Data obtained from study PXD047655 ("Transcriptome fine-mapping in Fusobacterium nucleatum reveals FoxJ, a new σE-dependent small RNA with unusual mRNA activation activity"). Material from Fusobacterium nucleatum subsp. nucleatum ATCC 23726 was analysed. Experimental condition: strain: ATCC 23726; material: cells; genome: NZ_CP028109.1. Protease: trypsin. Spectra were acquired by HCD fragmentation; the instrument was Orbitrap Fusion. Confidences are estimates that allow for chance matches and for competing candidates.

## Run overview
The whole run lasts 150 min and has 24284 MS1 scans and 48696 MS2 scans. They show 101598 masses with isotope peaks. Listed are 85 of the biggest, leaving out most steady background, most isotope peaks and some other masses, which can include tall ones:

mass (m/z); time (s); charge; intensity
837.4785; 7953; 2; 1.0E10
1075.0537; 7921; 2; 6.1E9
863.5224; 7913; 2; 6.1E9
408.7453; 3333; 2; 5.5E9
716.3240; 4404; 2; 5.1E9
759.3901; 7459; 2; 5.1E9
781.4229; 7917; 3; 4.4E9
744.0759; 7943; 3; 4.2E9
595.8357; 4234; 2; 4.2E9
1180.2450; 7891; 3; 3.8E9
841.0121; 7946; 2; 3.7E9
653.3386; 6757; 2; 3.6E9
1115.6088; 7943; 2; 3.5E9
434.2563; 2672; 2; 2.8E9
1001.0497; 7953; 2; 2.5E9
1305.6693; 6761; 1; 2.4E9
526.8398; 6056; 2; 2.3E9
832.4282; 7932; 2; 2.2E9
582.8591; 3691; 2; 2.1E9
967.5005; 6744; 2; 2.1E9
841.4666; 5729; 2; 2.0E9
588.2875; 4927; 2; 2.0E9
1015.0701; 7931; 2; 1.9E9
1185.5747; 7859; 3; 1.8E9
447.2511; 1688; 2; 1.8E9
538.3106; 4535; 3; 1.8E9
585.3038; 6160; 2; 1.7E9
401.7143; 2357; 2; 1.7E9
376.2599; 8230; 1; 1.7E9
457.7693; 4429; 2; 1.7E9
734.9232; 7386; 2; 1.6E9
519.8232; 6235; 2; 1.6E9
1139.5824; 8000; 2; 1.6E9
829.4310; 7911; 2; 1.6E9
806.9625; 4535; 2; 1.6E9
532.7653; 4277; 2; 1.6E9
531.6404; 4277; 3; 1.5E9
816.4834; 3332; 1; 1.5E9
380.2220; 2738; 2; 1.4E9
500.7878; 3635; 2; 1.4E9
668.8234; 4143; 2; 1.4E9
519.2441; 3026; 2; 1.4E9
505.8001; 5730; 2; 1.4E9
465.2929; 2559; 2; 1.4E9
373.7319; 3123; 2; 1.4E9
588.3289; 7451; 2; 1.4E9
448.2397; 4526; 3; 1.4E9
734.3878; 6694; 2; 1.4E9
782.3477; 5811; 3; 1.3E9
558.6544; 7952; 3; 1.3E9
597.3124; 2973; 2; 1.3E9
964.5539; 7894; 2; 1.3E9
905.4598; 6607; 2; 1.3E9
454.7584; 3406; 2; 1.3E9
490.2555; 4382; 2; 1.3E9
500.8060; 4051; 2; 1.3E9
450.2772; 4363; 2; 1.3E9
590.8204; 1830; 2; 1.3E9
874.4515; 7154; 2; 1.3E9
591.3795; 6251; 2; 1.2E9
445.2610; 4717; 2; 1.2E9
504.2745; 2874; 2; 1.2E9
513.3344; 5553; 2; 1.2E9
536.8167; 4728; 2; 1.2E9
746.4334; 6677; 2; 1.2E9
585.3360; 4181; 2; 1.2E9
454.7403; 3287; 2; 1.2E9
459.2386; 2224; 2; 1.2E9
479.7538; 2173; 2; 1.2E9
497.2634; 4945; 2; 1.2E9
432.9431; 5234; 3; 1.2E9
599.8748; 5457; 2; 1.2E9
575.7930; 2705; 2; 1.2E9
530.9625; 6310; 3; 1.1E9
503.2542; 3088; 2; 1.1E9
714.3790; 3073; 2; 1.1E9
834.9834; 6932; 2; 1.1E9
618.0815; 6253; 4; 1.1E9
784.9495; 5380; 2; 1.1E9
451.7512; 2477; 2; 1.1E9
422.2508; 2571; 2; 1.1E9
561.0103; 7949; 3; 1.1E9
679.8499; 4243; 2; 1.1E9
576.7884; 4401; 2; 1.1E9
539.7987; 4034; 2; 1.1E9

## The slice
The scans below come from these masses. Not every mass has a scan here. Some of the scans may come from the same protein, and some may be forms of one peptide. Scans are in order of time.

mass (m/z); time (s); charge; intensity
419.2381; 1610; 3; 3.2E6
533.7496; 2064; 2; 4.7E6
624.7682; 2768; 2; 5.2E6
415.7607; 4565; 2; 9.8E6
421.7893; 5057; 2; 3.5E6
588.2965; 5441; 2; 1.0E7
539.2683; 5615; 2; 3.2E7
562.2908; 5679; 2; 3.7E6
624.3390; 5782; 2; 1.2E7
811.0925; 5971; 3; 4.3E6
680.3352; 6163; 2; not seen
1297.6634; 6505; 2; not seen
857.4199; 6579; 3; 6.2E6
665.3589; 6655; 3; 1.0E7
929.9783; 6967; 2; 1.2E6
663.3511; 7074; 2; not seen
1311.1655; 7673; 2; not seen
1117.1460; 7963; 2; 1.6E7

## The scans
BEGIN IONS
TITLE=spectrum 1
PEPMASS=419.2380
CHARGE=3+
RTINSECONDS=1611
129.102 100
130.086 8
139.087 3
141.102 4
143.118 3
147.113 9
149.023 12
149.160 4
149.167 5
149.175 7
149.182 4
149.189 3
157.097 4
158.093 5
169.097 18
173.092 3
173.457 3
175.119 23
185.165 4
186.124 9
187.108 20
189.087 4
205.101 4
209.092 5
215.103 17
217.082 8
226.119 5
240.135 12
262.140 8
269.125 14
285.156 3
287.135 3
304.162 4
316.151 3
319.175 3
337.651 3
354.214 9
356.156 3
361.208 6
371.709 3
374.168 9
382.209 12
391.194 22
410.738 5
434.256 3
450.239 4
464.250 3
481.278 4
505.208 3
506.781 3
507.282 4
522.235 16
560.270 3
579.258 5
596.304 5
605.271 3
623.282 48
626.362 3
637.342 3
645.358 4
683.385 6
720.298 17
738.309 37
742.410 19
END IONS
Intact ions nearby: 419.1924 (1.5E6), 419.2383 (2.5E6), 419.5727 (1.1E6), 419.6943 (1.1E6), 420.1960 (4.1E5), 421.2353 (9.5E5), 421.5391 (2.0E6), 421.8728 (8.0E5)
Rank 1: GKAEKPGNIVDK
Posterior probability: 99%
Marked peaks:
- y1, 147.113
- y2, 262.140
- y3, 361.208
- y6, 645.358
- y7, 742.410
- y7^2, 371.709
- b2, 186.124
- y1-H2O, 129.102
- y1-NH3, 130.086
- b2-NH3, 169.097
- b3-NH3, 240.135

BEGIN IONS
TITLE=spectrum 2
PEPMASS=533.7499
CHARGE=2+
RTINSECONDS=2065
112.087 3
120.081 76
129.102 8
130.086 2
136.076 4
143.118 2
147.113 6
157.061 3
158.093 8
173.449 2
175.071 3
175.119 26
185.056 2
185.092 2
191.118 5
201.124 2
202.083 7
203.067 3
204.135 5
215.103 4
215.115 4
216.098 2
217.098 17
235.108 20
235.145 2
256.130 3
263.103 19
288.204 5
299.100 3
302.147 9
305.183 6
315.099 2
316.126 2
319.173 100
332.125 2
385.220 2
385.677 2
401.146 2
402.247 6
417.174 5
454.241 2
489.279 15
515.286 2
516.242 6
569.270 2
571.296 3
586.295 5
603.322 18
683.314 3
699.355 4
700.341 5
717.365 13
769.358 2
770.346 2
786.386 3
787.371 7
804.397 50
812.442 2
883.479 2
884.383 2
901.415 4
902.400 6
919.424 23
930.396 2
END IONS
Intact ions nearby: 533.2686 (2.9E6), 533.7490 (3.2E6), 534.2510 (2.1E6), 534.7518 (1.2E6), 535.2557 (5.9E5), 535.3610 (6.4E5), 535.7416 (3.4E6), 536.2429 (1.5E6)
Rank 1: FDSNNSNIR
Posterior probability: 99%
Marked peaks:
- y1, 175.119
- y2, 288.204
- y3, 402.247
- y4, 489.279
- y5, 603.322
- y6, 717.365
- y7, 804.397
- y8, 919.424
- b2, 263.103
- y1-NH3, 158.093
- y3-NH3, 385.220
- y5-NH3, 586.295
- y6-H2O, 699.355
- y6-NH3, 700.341
- y7-H2O, 786.386
- y7-NH3, 787.371
- y8-H2O, 901.415
- y8-NH3, 902.400
- b3-H2O, 332.125
- a2, 235.108
- internal-DS-CO, 175.071
- internal-DS-H2O, 185.056
- internal-SN, 202.083
- internal-DS, 203.067
- internal-SNN, 316.126
- imm(R-NH3), 112.087
- imm(F), 120.081

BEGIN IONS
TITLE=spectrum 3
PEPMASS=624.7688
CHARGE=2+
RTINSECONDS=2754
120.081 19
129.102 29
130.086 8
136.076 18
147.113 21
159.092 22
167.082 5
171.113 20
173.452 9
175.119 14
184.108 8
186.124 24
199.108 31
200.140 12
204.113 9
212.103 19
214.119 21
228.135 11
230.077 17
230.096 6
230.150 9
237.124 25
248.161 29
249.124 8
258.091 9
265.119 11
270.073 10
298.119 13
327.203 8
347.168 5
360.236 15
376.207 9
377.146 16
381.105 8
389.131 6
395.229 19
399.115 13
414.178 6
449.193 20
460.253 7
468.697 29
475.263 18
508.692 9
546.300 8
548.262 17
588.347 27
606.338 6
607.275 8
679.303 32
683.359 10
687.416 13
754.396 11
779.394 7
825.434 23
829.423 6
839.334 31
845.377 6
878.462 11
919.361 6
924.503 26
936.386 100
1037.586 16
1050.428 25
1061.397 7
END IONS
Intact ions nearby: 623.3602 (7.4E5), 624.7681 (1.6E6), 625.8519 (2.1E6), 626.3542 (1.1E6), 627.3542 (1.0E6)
Rank 1: TPNPC[Carbamidomethyl]MVC[Carbamidomethyl]NR
Posterior probability: 99%
Marked peaks:
- y1, 175.119
- y3, 449.193
- y4, 548.262
- y5, 679.303
- y6, 839.334
- y7, 936.386
- y7^2, 468.697
- y8, 1050.428
- b2, 199.108
- y7-NH3, 919.361
- a2, 171.113
- internal-PC[Carbamidomethyl]M, 389.131

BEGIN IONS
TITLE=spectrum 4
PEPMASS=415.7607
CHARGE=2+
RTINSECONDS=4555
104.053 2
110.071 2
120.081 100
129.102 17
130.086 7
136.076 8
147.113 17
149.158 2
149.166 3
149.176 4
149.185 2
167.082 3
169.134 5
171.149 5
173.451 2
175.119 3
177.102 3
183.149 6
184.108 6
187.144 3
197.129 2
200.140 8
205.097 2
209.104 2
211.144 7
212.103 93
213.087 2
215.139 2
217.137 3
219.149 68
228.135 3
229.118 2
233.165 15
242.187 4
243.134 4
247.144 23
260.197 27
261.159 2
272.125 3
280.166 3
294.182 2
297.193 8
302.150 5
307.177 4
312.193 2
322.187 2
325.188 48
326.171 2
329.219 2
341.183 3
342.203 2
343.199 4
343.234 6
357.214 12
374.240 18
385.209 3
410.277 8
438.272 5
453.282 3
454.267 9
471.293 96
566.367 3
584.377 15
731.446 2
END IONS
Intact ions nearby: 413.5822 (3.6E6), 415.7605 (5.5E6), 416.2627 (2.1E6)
Rank 1: VFIPNIK
Posterior probability: 99%
Marked peaks:
- y1, 147.113
- y2, 260.197
- y3, 374.240
- y4, 471.293
- y5, 584.377
- y6, 731.446
- b2, 247.144
- y1-H2O, 129.102
- y1-NH3, 130.086
- y2-H2O, 242.187
- y3-NH3, 357.214
- y4-H2O, 453.282
- y4-NH3, 454.267
- a2, 219.149
- internal-IP-CO, 183.149
- internal-PN-CO, 184.108
- internal-NI-CO, 200.140
- internal-IP, 211.144
- internal-PN, 212.103
- internal-NI, 228.135
- internal-FI-CO, 233.165
- internal-FI, 261.159
- internal-IPN, 325.188
- internal-IPNI, 438.272
- imm(F), 120.081

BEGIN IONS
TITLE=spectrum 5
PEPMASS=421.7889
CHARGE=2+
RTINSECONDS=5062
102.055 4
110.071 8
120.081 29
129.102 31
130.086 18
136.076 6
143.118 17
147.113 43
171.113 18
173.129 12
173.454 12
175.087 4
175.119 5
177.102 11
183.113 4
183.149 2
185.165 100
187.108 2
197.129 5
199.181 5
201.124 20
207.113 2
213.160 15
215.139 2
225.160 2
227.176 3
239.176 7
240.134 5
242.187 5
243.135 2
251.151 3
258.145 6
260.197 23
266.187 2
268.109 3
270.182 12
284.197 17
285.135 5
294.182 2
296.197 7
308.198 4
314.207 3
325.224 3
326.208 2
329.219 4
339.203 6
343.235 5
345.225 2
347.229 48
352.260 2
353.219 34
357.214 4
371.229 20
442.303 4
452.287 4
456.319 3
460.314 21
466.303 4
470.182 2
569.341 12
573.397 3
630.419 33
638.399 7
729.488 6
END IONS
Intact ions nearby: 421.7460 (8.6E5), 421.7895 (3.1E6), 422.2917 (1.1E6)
Rank 1: LVGIISLK
Posterior probability: 70%
Not ruled out: LVGLISLK - 30%
Marked peaks for the first candidate:
- y1, 147.113
- y2, 260.197
- y3, 347.229
- y4, 460.314
- y5, 573.397
- y6, 630.419
- y7, 729.488
- b2, 213.160
- b3, 270.182
- y1-H2O, 129.102
- y1-NH3, 130.086
- y3-H2O, 329.219
- y4-H2O, 442.303
- a2, 185.165
- a3, 242.187
- internal-GI-CO, 143.118
- internal-GI, 171.113
- internal-IS-CO, 173.129
- internal-IS-H2O, 183.113
- internal-II-CO, 199.181
- internal-IS, 201.124
- internal-II, 227.176
- internal-GII, 284.197
- internal-IIS-H2O, 296.197
- internal-IIS, 314.207
- internal-GIIS, 371.229

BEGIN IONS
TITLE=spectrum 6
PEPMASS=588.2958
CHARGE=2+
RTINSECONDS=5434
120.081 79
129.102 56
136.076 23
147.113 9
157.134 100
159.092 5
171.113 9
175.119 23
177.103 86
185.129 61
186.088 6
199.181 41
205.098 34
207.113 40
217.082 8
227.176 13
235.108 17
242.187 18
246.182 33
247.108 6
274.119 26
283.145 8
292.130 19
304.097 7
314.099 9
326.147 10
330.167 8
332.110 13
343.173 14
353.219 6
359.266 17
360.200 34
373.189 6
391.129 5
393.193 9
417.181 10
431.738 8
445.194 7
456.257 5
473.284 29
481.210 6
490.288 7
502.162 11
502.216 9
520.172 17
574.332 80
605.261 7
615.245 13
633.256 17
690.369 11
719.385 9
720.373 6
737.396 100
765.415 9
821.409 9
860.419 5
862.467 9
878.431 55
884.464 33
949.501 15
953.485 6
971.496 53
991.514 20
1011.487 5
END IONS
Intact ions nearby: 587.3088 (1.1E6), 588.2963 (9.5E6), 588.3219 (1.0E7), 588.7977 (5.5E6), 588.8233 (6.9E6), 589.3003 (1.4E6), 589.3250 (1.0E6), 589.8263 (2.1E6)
Rank 1: GFSFYTIGQR
Posterior probability: 99%
Marked peaks:
- y1, 175.119
- y3, 360.200
- y4, 473.284
- y5, 574.332
- y6, 737.396
- y7, 884.464
- y8, 971.496
- b2, 205.098
- b3, 292.130
- y3-NH3, 343.173
- y4-NH3, 456.257
- y6-H2O, 719.385
- y6-NH3, 720.373
- y8-H2O, 953.485
- b3-H2O, 274.119
- a2, 177.103
- internal-IG, 171.113
- internal-GQ, 186.088
- internal-FS-CO, 207.113
- internal-FS, 235.108
- imm(F), 120.081
- imm(Y), 136.076
Looks chimeric with: ALIGMDSELKV [z=2] - b2 185.129, y2 246.182, y3 359.266, y6 690.369, y7 821.409, y8 878.431, y9 991.514

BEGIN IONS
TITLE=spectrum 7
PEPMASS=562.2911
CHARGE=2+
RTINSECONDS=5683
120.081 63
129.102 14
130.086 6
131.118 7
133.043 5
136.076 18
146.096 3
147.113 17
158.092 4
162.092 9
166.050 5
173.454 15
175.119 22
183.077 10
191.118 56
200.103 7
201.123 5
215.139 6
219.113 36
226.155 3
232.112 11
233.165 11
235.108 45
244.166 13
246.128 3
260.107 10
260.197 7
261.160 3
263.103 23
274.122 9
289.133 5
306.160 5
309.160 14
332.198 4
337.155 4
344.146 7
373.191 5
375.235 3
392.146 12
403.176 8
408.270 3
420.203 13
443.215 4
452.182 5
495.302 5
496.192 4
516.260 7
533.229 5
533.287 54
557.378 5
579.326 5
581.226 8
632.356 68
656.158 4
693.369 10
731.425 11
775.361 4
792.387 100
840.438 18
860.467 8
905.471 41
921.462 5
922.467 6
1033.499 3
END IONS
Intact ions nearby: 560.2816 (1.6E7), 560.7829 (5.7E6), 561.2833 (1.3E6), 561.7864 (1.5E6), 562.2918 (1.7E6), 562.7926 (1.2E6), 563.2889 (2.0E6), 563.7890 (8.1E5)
Rank 1: AFIC[Carbamidomethyl]VLNMR
Posterior probability: 99%
Marked peaks:
- y1, 175.119
- y2, 306.160
- y3, 420.203
- y4, 533.287
- y5, 632.356
- y6, 792.387
- y7, 905.471
- b2, 219.113
- b3, 332.198
- y1-NH3, 158.092
- y2-NH3, 289.133
- y3-NH3, 403.176
- y4-NH3, 516.260
- y6-NH3, 775.361
- a2, 191.118
- internal-C[Carbamidomethyl]V-CO, 232.112
- internal-FI-CO, 233.165
- internal-IC[Carbamidomethyl]-CO, 246.128
- internal-C[Carbamidomethyl]V, 260.107
- internal-FI, 261.160
- internal-IC[Carbamidomethyl], 274.122
- internal-IC[Carbamidomethyl]V, 373.191
- imm(F), 120.081
- imm(C(cam)), 133.043

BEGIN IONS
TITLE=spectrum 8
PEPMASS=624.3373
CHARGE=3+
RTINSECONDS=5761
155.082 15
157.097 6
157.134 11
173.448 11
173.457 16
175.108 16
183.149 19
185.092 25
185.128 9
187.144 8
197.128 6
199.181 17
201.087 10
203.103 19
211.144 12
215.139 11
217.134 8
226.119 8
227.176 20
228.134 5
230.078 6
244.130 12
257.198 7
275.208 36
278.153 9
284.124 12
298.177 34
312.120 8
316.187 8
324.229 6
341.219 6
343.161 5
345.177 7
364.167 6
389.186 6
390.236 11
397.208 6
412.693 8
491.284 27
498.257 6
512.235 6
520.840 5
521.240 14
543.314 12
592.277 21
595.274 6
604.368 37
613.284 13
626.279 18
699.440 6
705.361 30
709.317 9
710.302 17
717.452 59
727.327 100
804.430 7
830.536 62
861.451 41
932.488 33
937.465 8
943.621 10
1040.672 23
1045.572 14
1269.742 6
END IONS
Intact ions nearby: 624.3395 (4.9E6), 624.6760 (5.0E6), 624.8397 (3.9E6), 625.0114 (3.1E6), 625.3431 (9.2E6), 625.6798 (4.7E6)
Rank 1: IGVAMSGGVDSSTVAYLLK with an M+3 precursor
Posterior probability: 30%
Not ruled out: something unlisted - 70%
Marked peaks:
- y3^2, 187.144
- y9^2, 491.284
- b4, 341.219

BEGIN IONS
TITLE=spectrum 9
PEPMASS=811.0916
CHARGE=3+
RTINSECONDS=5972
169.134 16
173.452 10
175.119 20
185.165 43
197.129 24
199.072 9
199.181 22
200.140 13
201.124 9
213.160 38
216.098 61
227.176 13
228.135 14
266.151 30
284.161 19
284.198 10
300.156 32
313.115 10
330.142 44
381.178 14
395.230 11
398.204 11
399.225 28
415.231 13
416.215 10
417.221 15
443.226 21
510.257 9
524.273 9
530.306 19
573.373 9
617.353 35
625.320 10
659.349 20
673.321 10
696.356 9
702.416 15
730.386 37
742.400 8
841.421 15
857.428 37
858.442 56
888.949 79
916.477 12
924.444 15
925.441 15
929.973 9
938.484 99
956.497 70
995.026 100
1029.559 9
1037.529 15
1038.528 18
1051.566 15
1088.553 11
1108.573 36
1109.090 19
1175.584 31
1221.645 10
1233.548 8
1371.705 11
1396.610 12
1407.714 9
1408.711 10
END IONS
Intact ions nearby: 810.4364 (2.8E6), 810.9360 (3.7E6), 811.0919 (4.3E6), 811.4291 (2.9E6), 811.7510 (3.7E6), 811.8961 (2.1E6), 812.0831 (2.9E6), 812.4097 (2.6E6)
Rank 1: TNNIIVGQNEDLFRDELIATR
Posterior probability: 90%
Marked peaks:
- y1, 175.119
- y5, 573.373
- y6, 702.416
- y10^2, 617.353
- y15^2, 888.949
- y16^2, 938.484
- y17^2, 995.026
- y18^2, 1051.566
- b2, 216.098
- b3, 330.142
- b4, 443.226
- y12-H2O^2, 730.386
- y16-NH3^2, 929.973
- b2-NH3, 199.072
- b3-NH3, 313.115
- a4, 415.231
- internal-II-CO, 199.181
- internal-NI-CO, 200.140
- internal-II, 227.176
- internal-NI, 228.135
Looks chimeric with: VLADIALNNATEFTK [z=2] - b2 213.160, b3 284.198, y3 395.230, b4 399.225, y4 524.273, y5 625.320, y6 696.356, y8 924.444, y9 1037.529, y10 1108.573, y11 1221.645, y13 1407.714

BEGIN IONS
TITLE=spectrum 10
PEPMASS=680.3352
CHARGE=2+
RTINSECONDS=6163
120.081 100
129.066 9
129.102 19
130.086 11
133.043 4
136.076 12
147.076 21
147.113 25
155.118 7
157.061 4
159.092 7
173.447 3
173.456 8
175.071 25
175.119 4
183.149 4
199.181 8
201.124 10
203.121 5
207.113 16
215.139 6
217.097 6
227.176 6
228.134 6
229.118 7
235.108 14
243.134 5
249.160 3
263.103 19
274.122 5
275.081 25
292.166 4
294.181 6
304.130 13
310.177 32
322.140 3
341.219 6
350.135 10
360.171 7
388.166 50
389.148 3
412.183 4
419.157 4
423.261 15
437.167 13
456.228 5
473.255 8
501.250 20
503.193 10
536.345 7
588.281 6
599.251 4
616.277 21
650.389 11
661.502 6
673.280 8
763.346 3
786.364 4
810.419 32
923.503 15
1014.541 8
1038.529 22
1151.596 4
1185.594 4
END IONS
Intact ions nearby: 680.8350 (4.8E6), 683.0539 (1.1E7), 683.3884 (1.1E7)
Rank 1: SSFDIC[Carbamidomethyl]NLIYK
Posterior probability: 99%
Marked peaks:
- y1, 147.113
- y2, 310.177
- y3, 423.261
- y4, 536.345
- y5, 650.389
- y6, 810.419
- y7, 923.503
- y8, 1038.529
- y9, 1185.594
- b2, 175.071
- b3, 322.140
- b4, 437.167
- y1-H2O, 129.102
- y1-NH3, 130.086
- y2-H2O, 292.166
- b2-H2O, 157.061
- b3-H2O, 304.130
- b4-H2O, 419.157
- a2, 147.076
- internal-LI-CO, 199.181
- internal-DI-CO, 201.124
- internal-SF-CO, 207.113
- internal-SF-H2O, 217.097
- internal-LI, 227.176
- internal-NL, 228.134
- internal-DI, 229.118
- internal-SF, 235.108
- internal-FD, 263.103
- internal-IC[Carbamidomethyl], 274.122
- internal-C[Carbamidomethyl]N, 275.081
- internal-NLI, 341.219
- internal-SFD, 350.135
- internal-IC[Carbamidomethyl]N, 388.166
- internal-DIC[Carbamidomethyl], 389.148
- internal-IC[Carbamidomethyl]NL, 501.250
- internal-DIC[Carbamidomethyl]N, 503.193
- imm(F), 120.081
- imm(C(cam)), 133.043
- imm(Y), 136.076

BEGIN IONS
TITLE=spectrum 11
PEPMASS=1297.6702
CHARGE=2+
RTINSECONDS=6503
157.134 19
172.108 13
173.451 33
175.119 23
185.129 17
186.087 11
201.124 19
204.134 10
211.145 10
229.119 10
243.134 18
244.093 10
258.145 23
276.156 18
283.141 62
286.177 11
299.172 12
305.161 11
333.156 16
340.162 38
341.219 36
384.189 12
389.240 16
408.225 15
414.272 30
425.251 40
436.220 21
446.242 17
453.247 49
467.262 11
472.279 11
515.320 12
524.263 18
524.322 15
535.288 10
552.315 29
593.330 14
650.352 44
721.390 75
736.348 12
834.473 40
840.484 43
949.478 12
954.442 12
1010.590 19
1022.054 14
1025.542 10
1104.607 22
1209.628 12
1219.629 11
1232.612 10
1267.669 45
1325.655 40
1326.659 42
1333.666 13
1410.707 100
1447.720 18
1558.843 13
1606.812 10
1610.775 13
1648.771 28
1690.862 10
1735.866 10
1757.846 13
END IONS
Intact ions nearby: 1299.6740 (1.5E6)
Rank 1: AITPGQGIVFYNNDGNVIAGGFIEK
Posterior probability: 99%
Marked peaks:
- y2, 276.156
- y3, 389.240
- y5, 593.330
- y6, 650.352
- y7, 721.390
- y8, 834.473
- y11, 1104.607
- y12, 1219.629
- y13, 1333.666
- y14, 1447.720
- y15, 1610.775
- y16, 1757.846
- b2, 185.129
- b3, 286.177
- y2-H2O, 258.145
- a2, 157.134
- internal-AGG, 186.087
- internal-PGQ, 283.141
- internal-QGI, 299.172
- internal-AGGF, 333.156
- internal-PGQG, 340.162
- internal-VIAG, 341.219
- internal-TPGQ, 384.189
- internal-PGQGI, 453.247
- internal-PGQGIV, 552.315

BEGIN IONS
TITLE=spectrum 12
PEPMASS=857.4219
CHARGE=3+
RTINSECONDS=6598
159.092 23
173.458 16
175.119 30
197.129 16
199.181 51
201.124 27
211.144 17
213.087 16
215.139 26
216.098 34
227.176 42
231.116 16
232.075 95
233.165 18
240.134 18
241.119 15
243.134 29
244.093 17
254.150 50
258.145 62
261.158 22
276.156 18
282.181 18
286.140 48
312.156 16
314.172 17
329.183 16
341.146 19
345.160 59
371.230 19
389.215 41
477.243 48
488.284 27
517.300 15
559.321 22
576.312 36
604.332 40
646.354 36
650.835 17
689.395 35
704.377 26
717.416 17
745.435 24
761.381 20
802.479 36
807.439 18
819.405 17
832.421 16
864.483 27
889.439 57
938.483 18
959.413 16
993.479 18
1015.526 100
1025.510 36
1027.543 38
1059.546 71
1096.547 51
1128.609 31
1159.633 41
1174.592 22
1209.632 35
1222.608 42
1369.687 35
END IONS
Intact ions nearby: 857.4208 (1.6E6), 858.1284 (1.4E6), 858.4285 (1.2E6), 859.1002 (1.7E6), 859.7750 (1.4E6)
Rank 1: N[Deamidated]GLLSVGDDSNKDQVYFLSQIEK
Posterior probability: 85%
Not ruled out: something unlisted - 15%
Marked peaks:
- y2, 276.156
- y4, 517.300
- y5, 604.332
- y6, 717.416
- y7, 864.483
- y8, 1027.543
- y17^2, 993.479
- b3, 286.140
- y3-H2O, 371.230
- a3, 258.145

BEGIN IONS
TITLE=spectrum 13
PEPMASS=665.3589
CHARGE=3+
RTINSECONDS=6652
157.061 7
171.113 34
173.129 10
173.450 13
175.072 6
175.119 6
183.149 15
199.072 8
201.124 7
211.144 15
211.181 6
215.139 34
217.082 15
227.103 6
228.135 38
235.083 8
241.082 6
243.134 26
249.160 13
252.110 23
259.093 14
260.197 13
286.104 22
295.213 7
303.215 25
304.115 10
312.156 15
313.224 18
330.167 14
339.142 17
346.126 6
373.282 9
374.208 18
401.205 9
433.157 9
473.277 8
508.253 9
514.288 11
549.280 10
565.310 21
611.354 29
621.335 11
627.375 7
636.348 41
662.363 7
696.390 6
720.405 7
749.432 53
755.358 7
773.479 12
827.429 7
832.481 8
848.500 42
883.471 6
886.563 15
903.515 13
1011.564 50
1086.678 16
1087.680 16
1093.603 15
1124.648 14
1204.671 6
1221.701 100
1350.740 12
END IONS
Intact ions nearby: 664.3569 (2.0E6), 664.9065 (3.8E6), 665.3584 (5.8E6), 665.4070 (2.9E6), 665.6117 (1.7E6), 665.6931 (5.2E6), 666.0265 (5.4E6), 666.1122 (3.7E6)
Rank 1: GLGISSEEPLYVLAFDRK
Posterior probability: 99%
Marked peaks:
- y2, 303.215
- y4, 565.310
- y5, 636.348
- y6, 749.432
- y7, 848.500
- y8, 1011.564
- y9, 1124.648
- y10, 1221.701
- y10^2, 611.354
- y11, 1350.740
- y14^2, 827.429
- b2, 171.113
- b3, 228.135
- y10-NH3, 1204.671
- b8-H2O, 755.358
- internal-SS-H2O, 157.061
- internal-IS-CO, 173.129
- internal-SS, 175.072
- internal-PL-CO, 183.149
- internal-SE-H2O, 199.072
- internal-IS, 201.124
- internal-PL, 211.144
- internal-SE, 217.082
- internal-EP, 227.103
- internal-EE-H2O, 241.082
- internal-EE, 259.093
- internal-SSE-H2O, 286.104
- internal-SSE, 304.115
- internal-SEE, 346.126
- internal-PLY, 374.208
- internal-SSEE, 433.157
- internal-PLYV, 473.277
Looks chimeric with: IESILDTAILIK [z=2] - b2 243.134, y2 260.197, b3 330.167, y3 373.282, y7 773.479, y8 886.563, y10 1086.678

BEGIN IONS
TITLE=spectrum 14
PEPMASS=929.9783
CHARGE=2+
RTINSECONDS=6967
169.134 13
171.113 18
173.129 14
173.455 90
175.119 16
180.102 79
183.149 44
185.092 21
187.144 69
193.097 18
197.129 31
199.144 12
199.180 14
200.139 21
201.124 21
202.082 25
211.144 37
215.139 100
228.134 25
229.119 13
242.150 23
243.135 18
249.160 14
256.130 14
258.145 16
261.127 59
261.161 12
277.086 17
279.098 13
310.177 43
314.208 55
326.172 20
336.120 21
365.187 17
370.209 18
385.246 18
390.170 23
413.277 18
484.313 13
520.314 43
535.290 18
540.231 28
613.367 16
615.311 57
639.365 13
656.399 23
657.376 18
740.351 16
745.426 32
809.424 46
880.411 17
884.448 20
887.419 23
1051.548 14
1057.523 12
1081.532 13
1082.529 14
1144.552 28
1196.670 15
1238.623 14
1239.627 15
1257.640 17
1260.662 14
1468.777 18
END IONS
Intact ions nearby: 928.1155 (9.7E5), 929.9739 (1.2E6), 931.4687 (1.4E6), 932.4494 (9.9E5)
Rank 1: unassigned

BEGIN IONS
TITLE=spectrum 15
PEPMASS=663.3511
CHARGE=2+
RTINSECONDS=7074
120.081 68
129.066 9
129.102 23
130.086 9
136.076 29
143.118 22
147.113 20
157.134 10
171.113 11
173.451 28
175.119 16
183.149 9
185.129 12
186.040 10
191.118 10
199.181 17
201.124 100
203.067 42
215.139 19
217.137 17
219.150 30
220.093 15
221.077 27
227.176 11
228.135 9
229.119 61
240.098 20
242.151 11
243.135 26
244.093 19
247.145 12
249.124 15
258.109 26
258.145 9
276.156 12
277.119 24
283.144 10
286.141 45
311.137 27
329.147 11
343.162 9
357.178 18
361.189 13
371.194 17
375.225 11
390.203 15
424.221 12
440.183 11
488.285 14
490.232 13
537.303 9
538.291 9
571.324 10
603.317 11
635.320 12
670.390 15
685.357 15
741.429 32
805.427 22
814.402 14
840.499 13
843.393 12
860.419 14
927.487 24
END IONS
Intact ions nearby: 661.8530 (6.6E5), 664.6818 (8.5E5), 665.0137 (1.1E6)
Rank 1: DLGILEFYVEK
Posterior probability: 99%
Marked peaks:
- y1, 147.113
- y2, 276.156
- y3, 375.225
- y4, 538.291
- y5, 685.357
- y6, 814.402
- y7, 927.487
- b2, 229.119
- b3, 286.141
- y1-H2O, 129.102
- y1-NH3, 130.086
- a2, 201.124
- a3, 258.145
- internal-LEF, 390.203
- internal-EFY, 440.183
- imm(F), 120.081
- imm(Y), 136.076
Looks chimeric with: EQAIIAEEAGAVAVM[Oxidation]ALER [z=3] - y1 175.119, b2 258.109, b3 329.147, y4 488.285, y5 635.320, y7 805.427

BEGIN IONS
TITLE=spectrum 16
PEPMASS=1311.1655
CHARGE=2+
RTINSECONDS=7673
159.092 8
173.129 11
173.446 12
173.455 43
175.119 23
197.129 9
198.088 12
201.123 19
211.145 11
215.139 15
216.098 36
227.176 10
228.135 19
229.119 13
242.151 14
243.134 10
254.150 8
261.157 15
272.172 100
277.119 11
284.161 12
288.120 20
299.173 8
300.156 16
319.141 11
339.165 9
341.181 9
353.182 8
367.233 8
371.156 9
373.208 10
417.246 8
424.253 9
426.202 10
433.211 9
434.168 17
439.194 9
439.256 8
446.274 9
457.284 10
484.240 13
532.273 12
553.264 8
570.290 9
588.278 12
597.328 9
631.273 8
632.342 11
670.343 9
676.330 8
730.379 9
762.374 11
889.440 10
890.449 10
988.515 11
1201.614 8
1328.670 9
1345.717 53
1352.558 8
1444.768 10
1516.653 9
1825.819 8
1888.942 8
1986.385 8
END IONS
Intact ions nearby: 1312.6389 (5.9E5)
Rank 1: none found

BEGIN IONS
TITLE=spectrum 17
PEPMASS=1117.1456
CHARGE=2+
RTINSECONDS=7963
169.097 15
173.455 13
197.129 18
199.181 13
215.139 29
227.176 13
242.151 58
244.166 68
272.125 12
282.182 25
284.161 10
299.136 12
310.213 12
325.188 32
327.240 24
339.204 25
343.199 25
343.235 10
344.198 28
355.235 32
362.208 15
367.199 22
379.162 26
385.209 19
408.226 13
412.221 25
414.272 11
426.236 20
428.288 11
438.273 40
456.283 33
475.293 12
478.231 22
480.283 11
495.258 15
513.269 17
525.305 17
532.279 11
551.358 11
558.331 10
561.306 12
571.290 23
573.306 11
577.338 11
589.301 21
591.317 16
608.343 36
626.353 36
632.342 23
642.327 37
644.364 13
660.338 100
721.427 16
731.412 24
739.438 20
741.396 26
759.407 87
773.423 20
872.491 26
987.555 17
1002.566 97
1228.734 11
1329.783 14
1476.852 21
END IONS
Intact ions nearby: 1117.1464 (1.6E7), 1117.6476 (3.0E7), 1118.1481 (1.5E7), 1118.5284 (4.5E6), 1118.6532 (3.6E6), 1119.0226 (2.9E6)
Rank 1: AGIITSTIFTLIPALGSYAVPK
Posterior probability: 99%
Marked peaks:
- y2, 244.166
- y3, 343.235
- y4, 414.272
- y5, 577.338
- y10, 1002.566
- y11^2, 558.331
- y12, 1228.734
- y13, 1329.783
- y14, 1476.852
- b3, 242.151
- b4, 355.235
- b5, 456.283
- b7, 644.364
- b5-H2O, 438.273
- b6-H2O, 525.305
- b7-H2O, 626.353
- b8-H2O, 739.438
- b10-H2O, 987.555
- a4, 327.240
- a5, 428.288
- internal-IPA, 282.182
- internal-PALG, 339.204
- internal-TIF-H2O, 344.198
- internal-TIF, 362.208
- internal-GSYA, 379.162
- internal-PALGS, 426.236
- internal-IFTL, 475.293
- internal-PALGSY, 589.301

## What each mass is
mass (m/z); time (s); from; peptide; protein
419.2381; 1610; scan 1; GKAEKPGNIVDK; mnmA1
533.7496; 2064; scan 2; FDSNNSNIR; mnmA1
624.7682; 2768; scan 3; TPNPC[Carbamidomethyl]MVC[Carbamidomethyl]NR; mnmA1
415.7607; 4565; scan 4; VFIPNIK; potB
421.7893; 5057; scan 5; LVGIISLK (I or L uncertain); mgtE
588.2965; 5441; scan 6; GFSFYTIGQR; mnmA1
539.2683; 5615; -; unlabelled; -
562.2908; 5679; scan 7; AFIC[Carbamidomethyl]VLNMR; uvrC
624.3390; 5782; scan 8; IGVAMSGGVDSSTVAYLLK with an M+3 precursor (only a guess); a variant or close relative of mnmA1, if the peptide is right
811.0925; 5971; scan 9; TNNIIVGQNEDLFRDELIATR; mnmA1
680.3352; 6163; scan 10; SSFDIC[Carbamidomethyl]NLIYK; Nucleotidyl transferase AbiEii/AbiGii toxin family protein (D5RFY9)
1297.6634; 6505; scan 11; AITPGQGIVFYNNDGNVIAGGFIEK; mnmA1
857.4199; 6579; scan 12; N[Deamidated]GLLSVGDDSNKDQVYFLSQIEK; mnmA1
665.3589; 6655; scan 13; GLGISSEEPLYVLAFDRK; mnmA1
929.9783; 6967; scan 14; unlabelled; -
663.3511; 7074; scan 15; DLGILEFYVEK; Nucleotidyl transferase AbiEii/AbiGii toxin family protein (D5RFY9)
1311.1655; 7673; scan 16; unlabelled; -
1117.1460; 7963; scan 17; AGIITSTIFTLIPALGSYAVPK; potB

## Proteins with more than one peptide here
- Scans 1, 2, 3, 6, 9, 11, 12 and 13: 8 peptides of tRNA-specific 2-thiouridylase MnmA 1 (mnmA1, Q8R5X3). These scans cover residues 17-25, 102-111, 140-162, 218-229, 239-248, 250-288 and 338-362 of its 362 residues. Scan 8 may belong here too.
- Scans 4 and 17: 2 peptides of ABC transporter, permease protein (potB, D5REN7). These scans cover residues 196-224 of its 284 residues.
- Scans 10 and 15: 2 peptides of Nucleotidyl transferase AbiEii/AbiGii toxin family protein (HMPREF0397_2124, D5RFY9). These scans cover residues 19-29 and 244-254 of its 323 residues.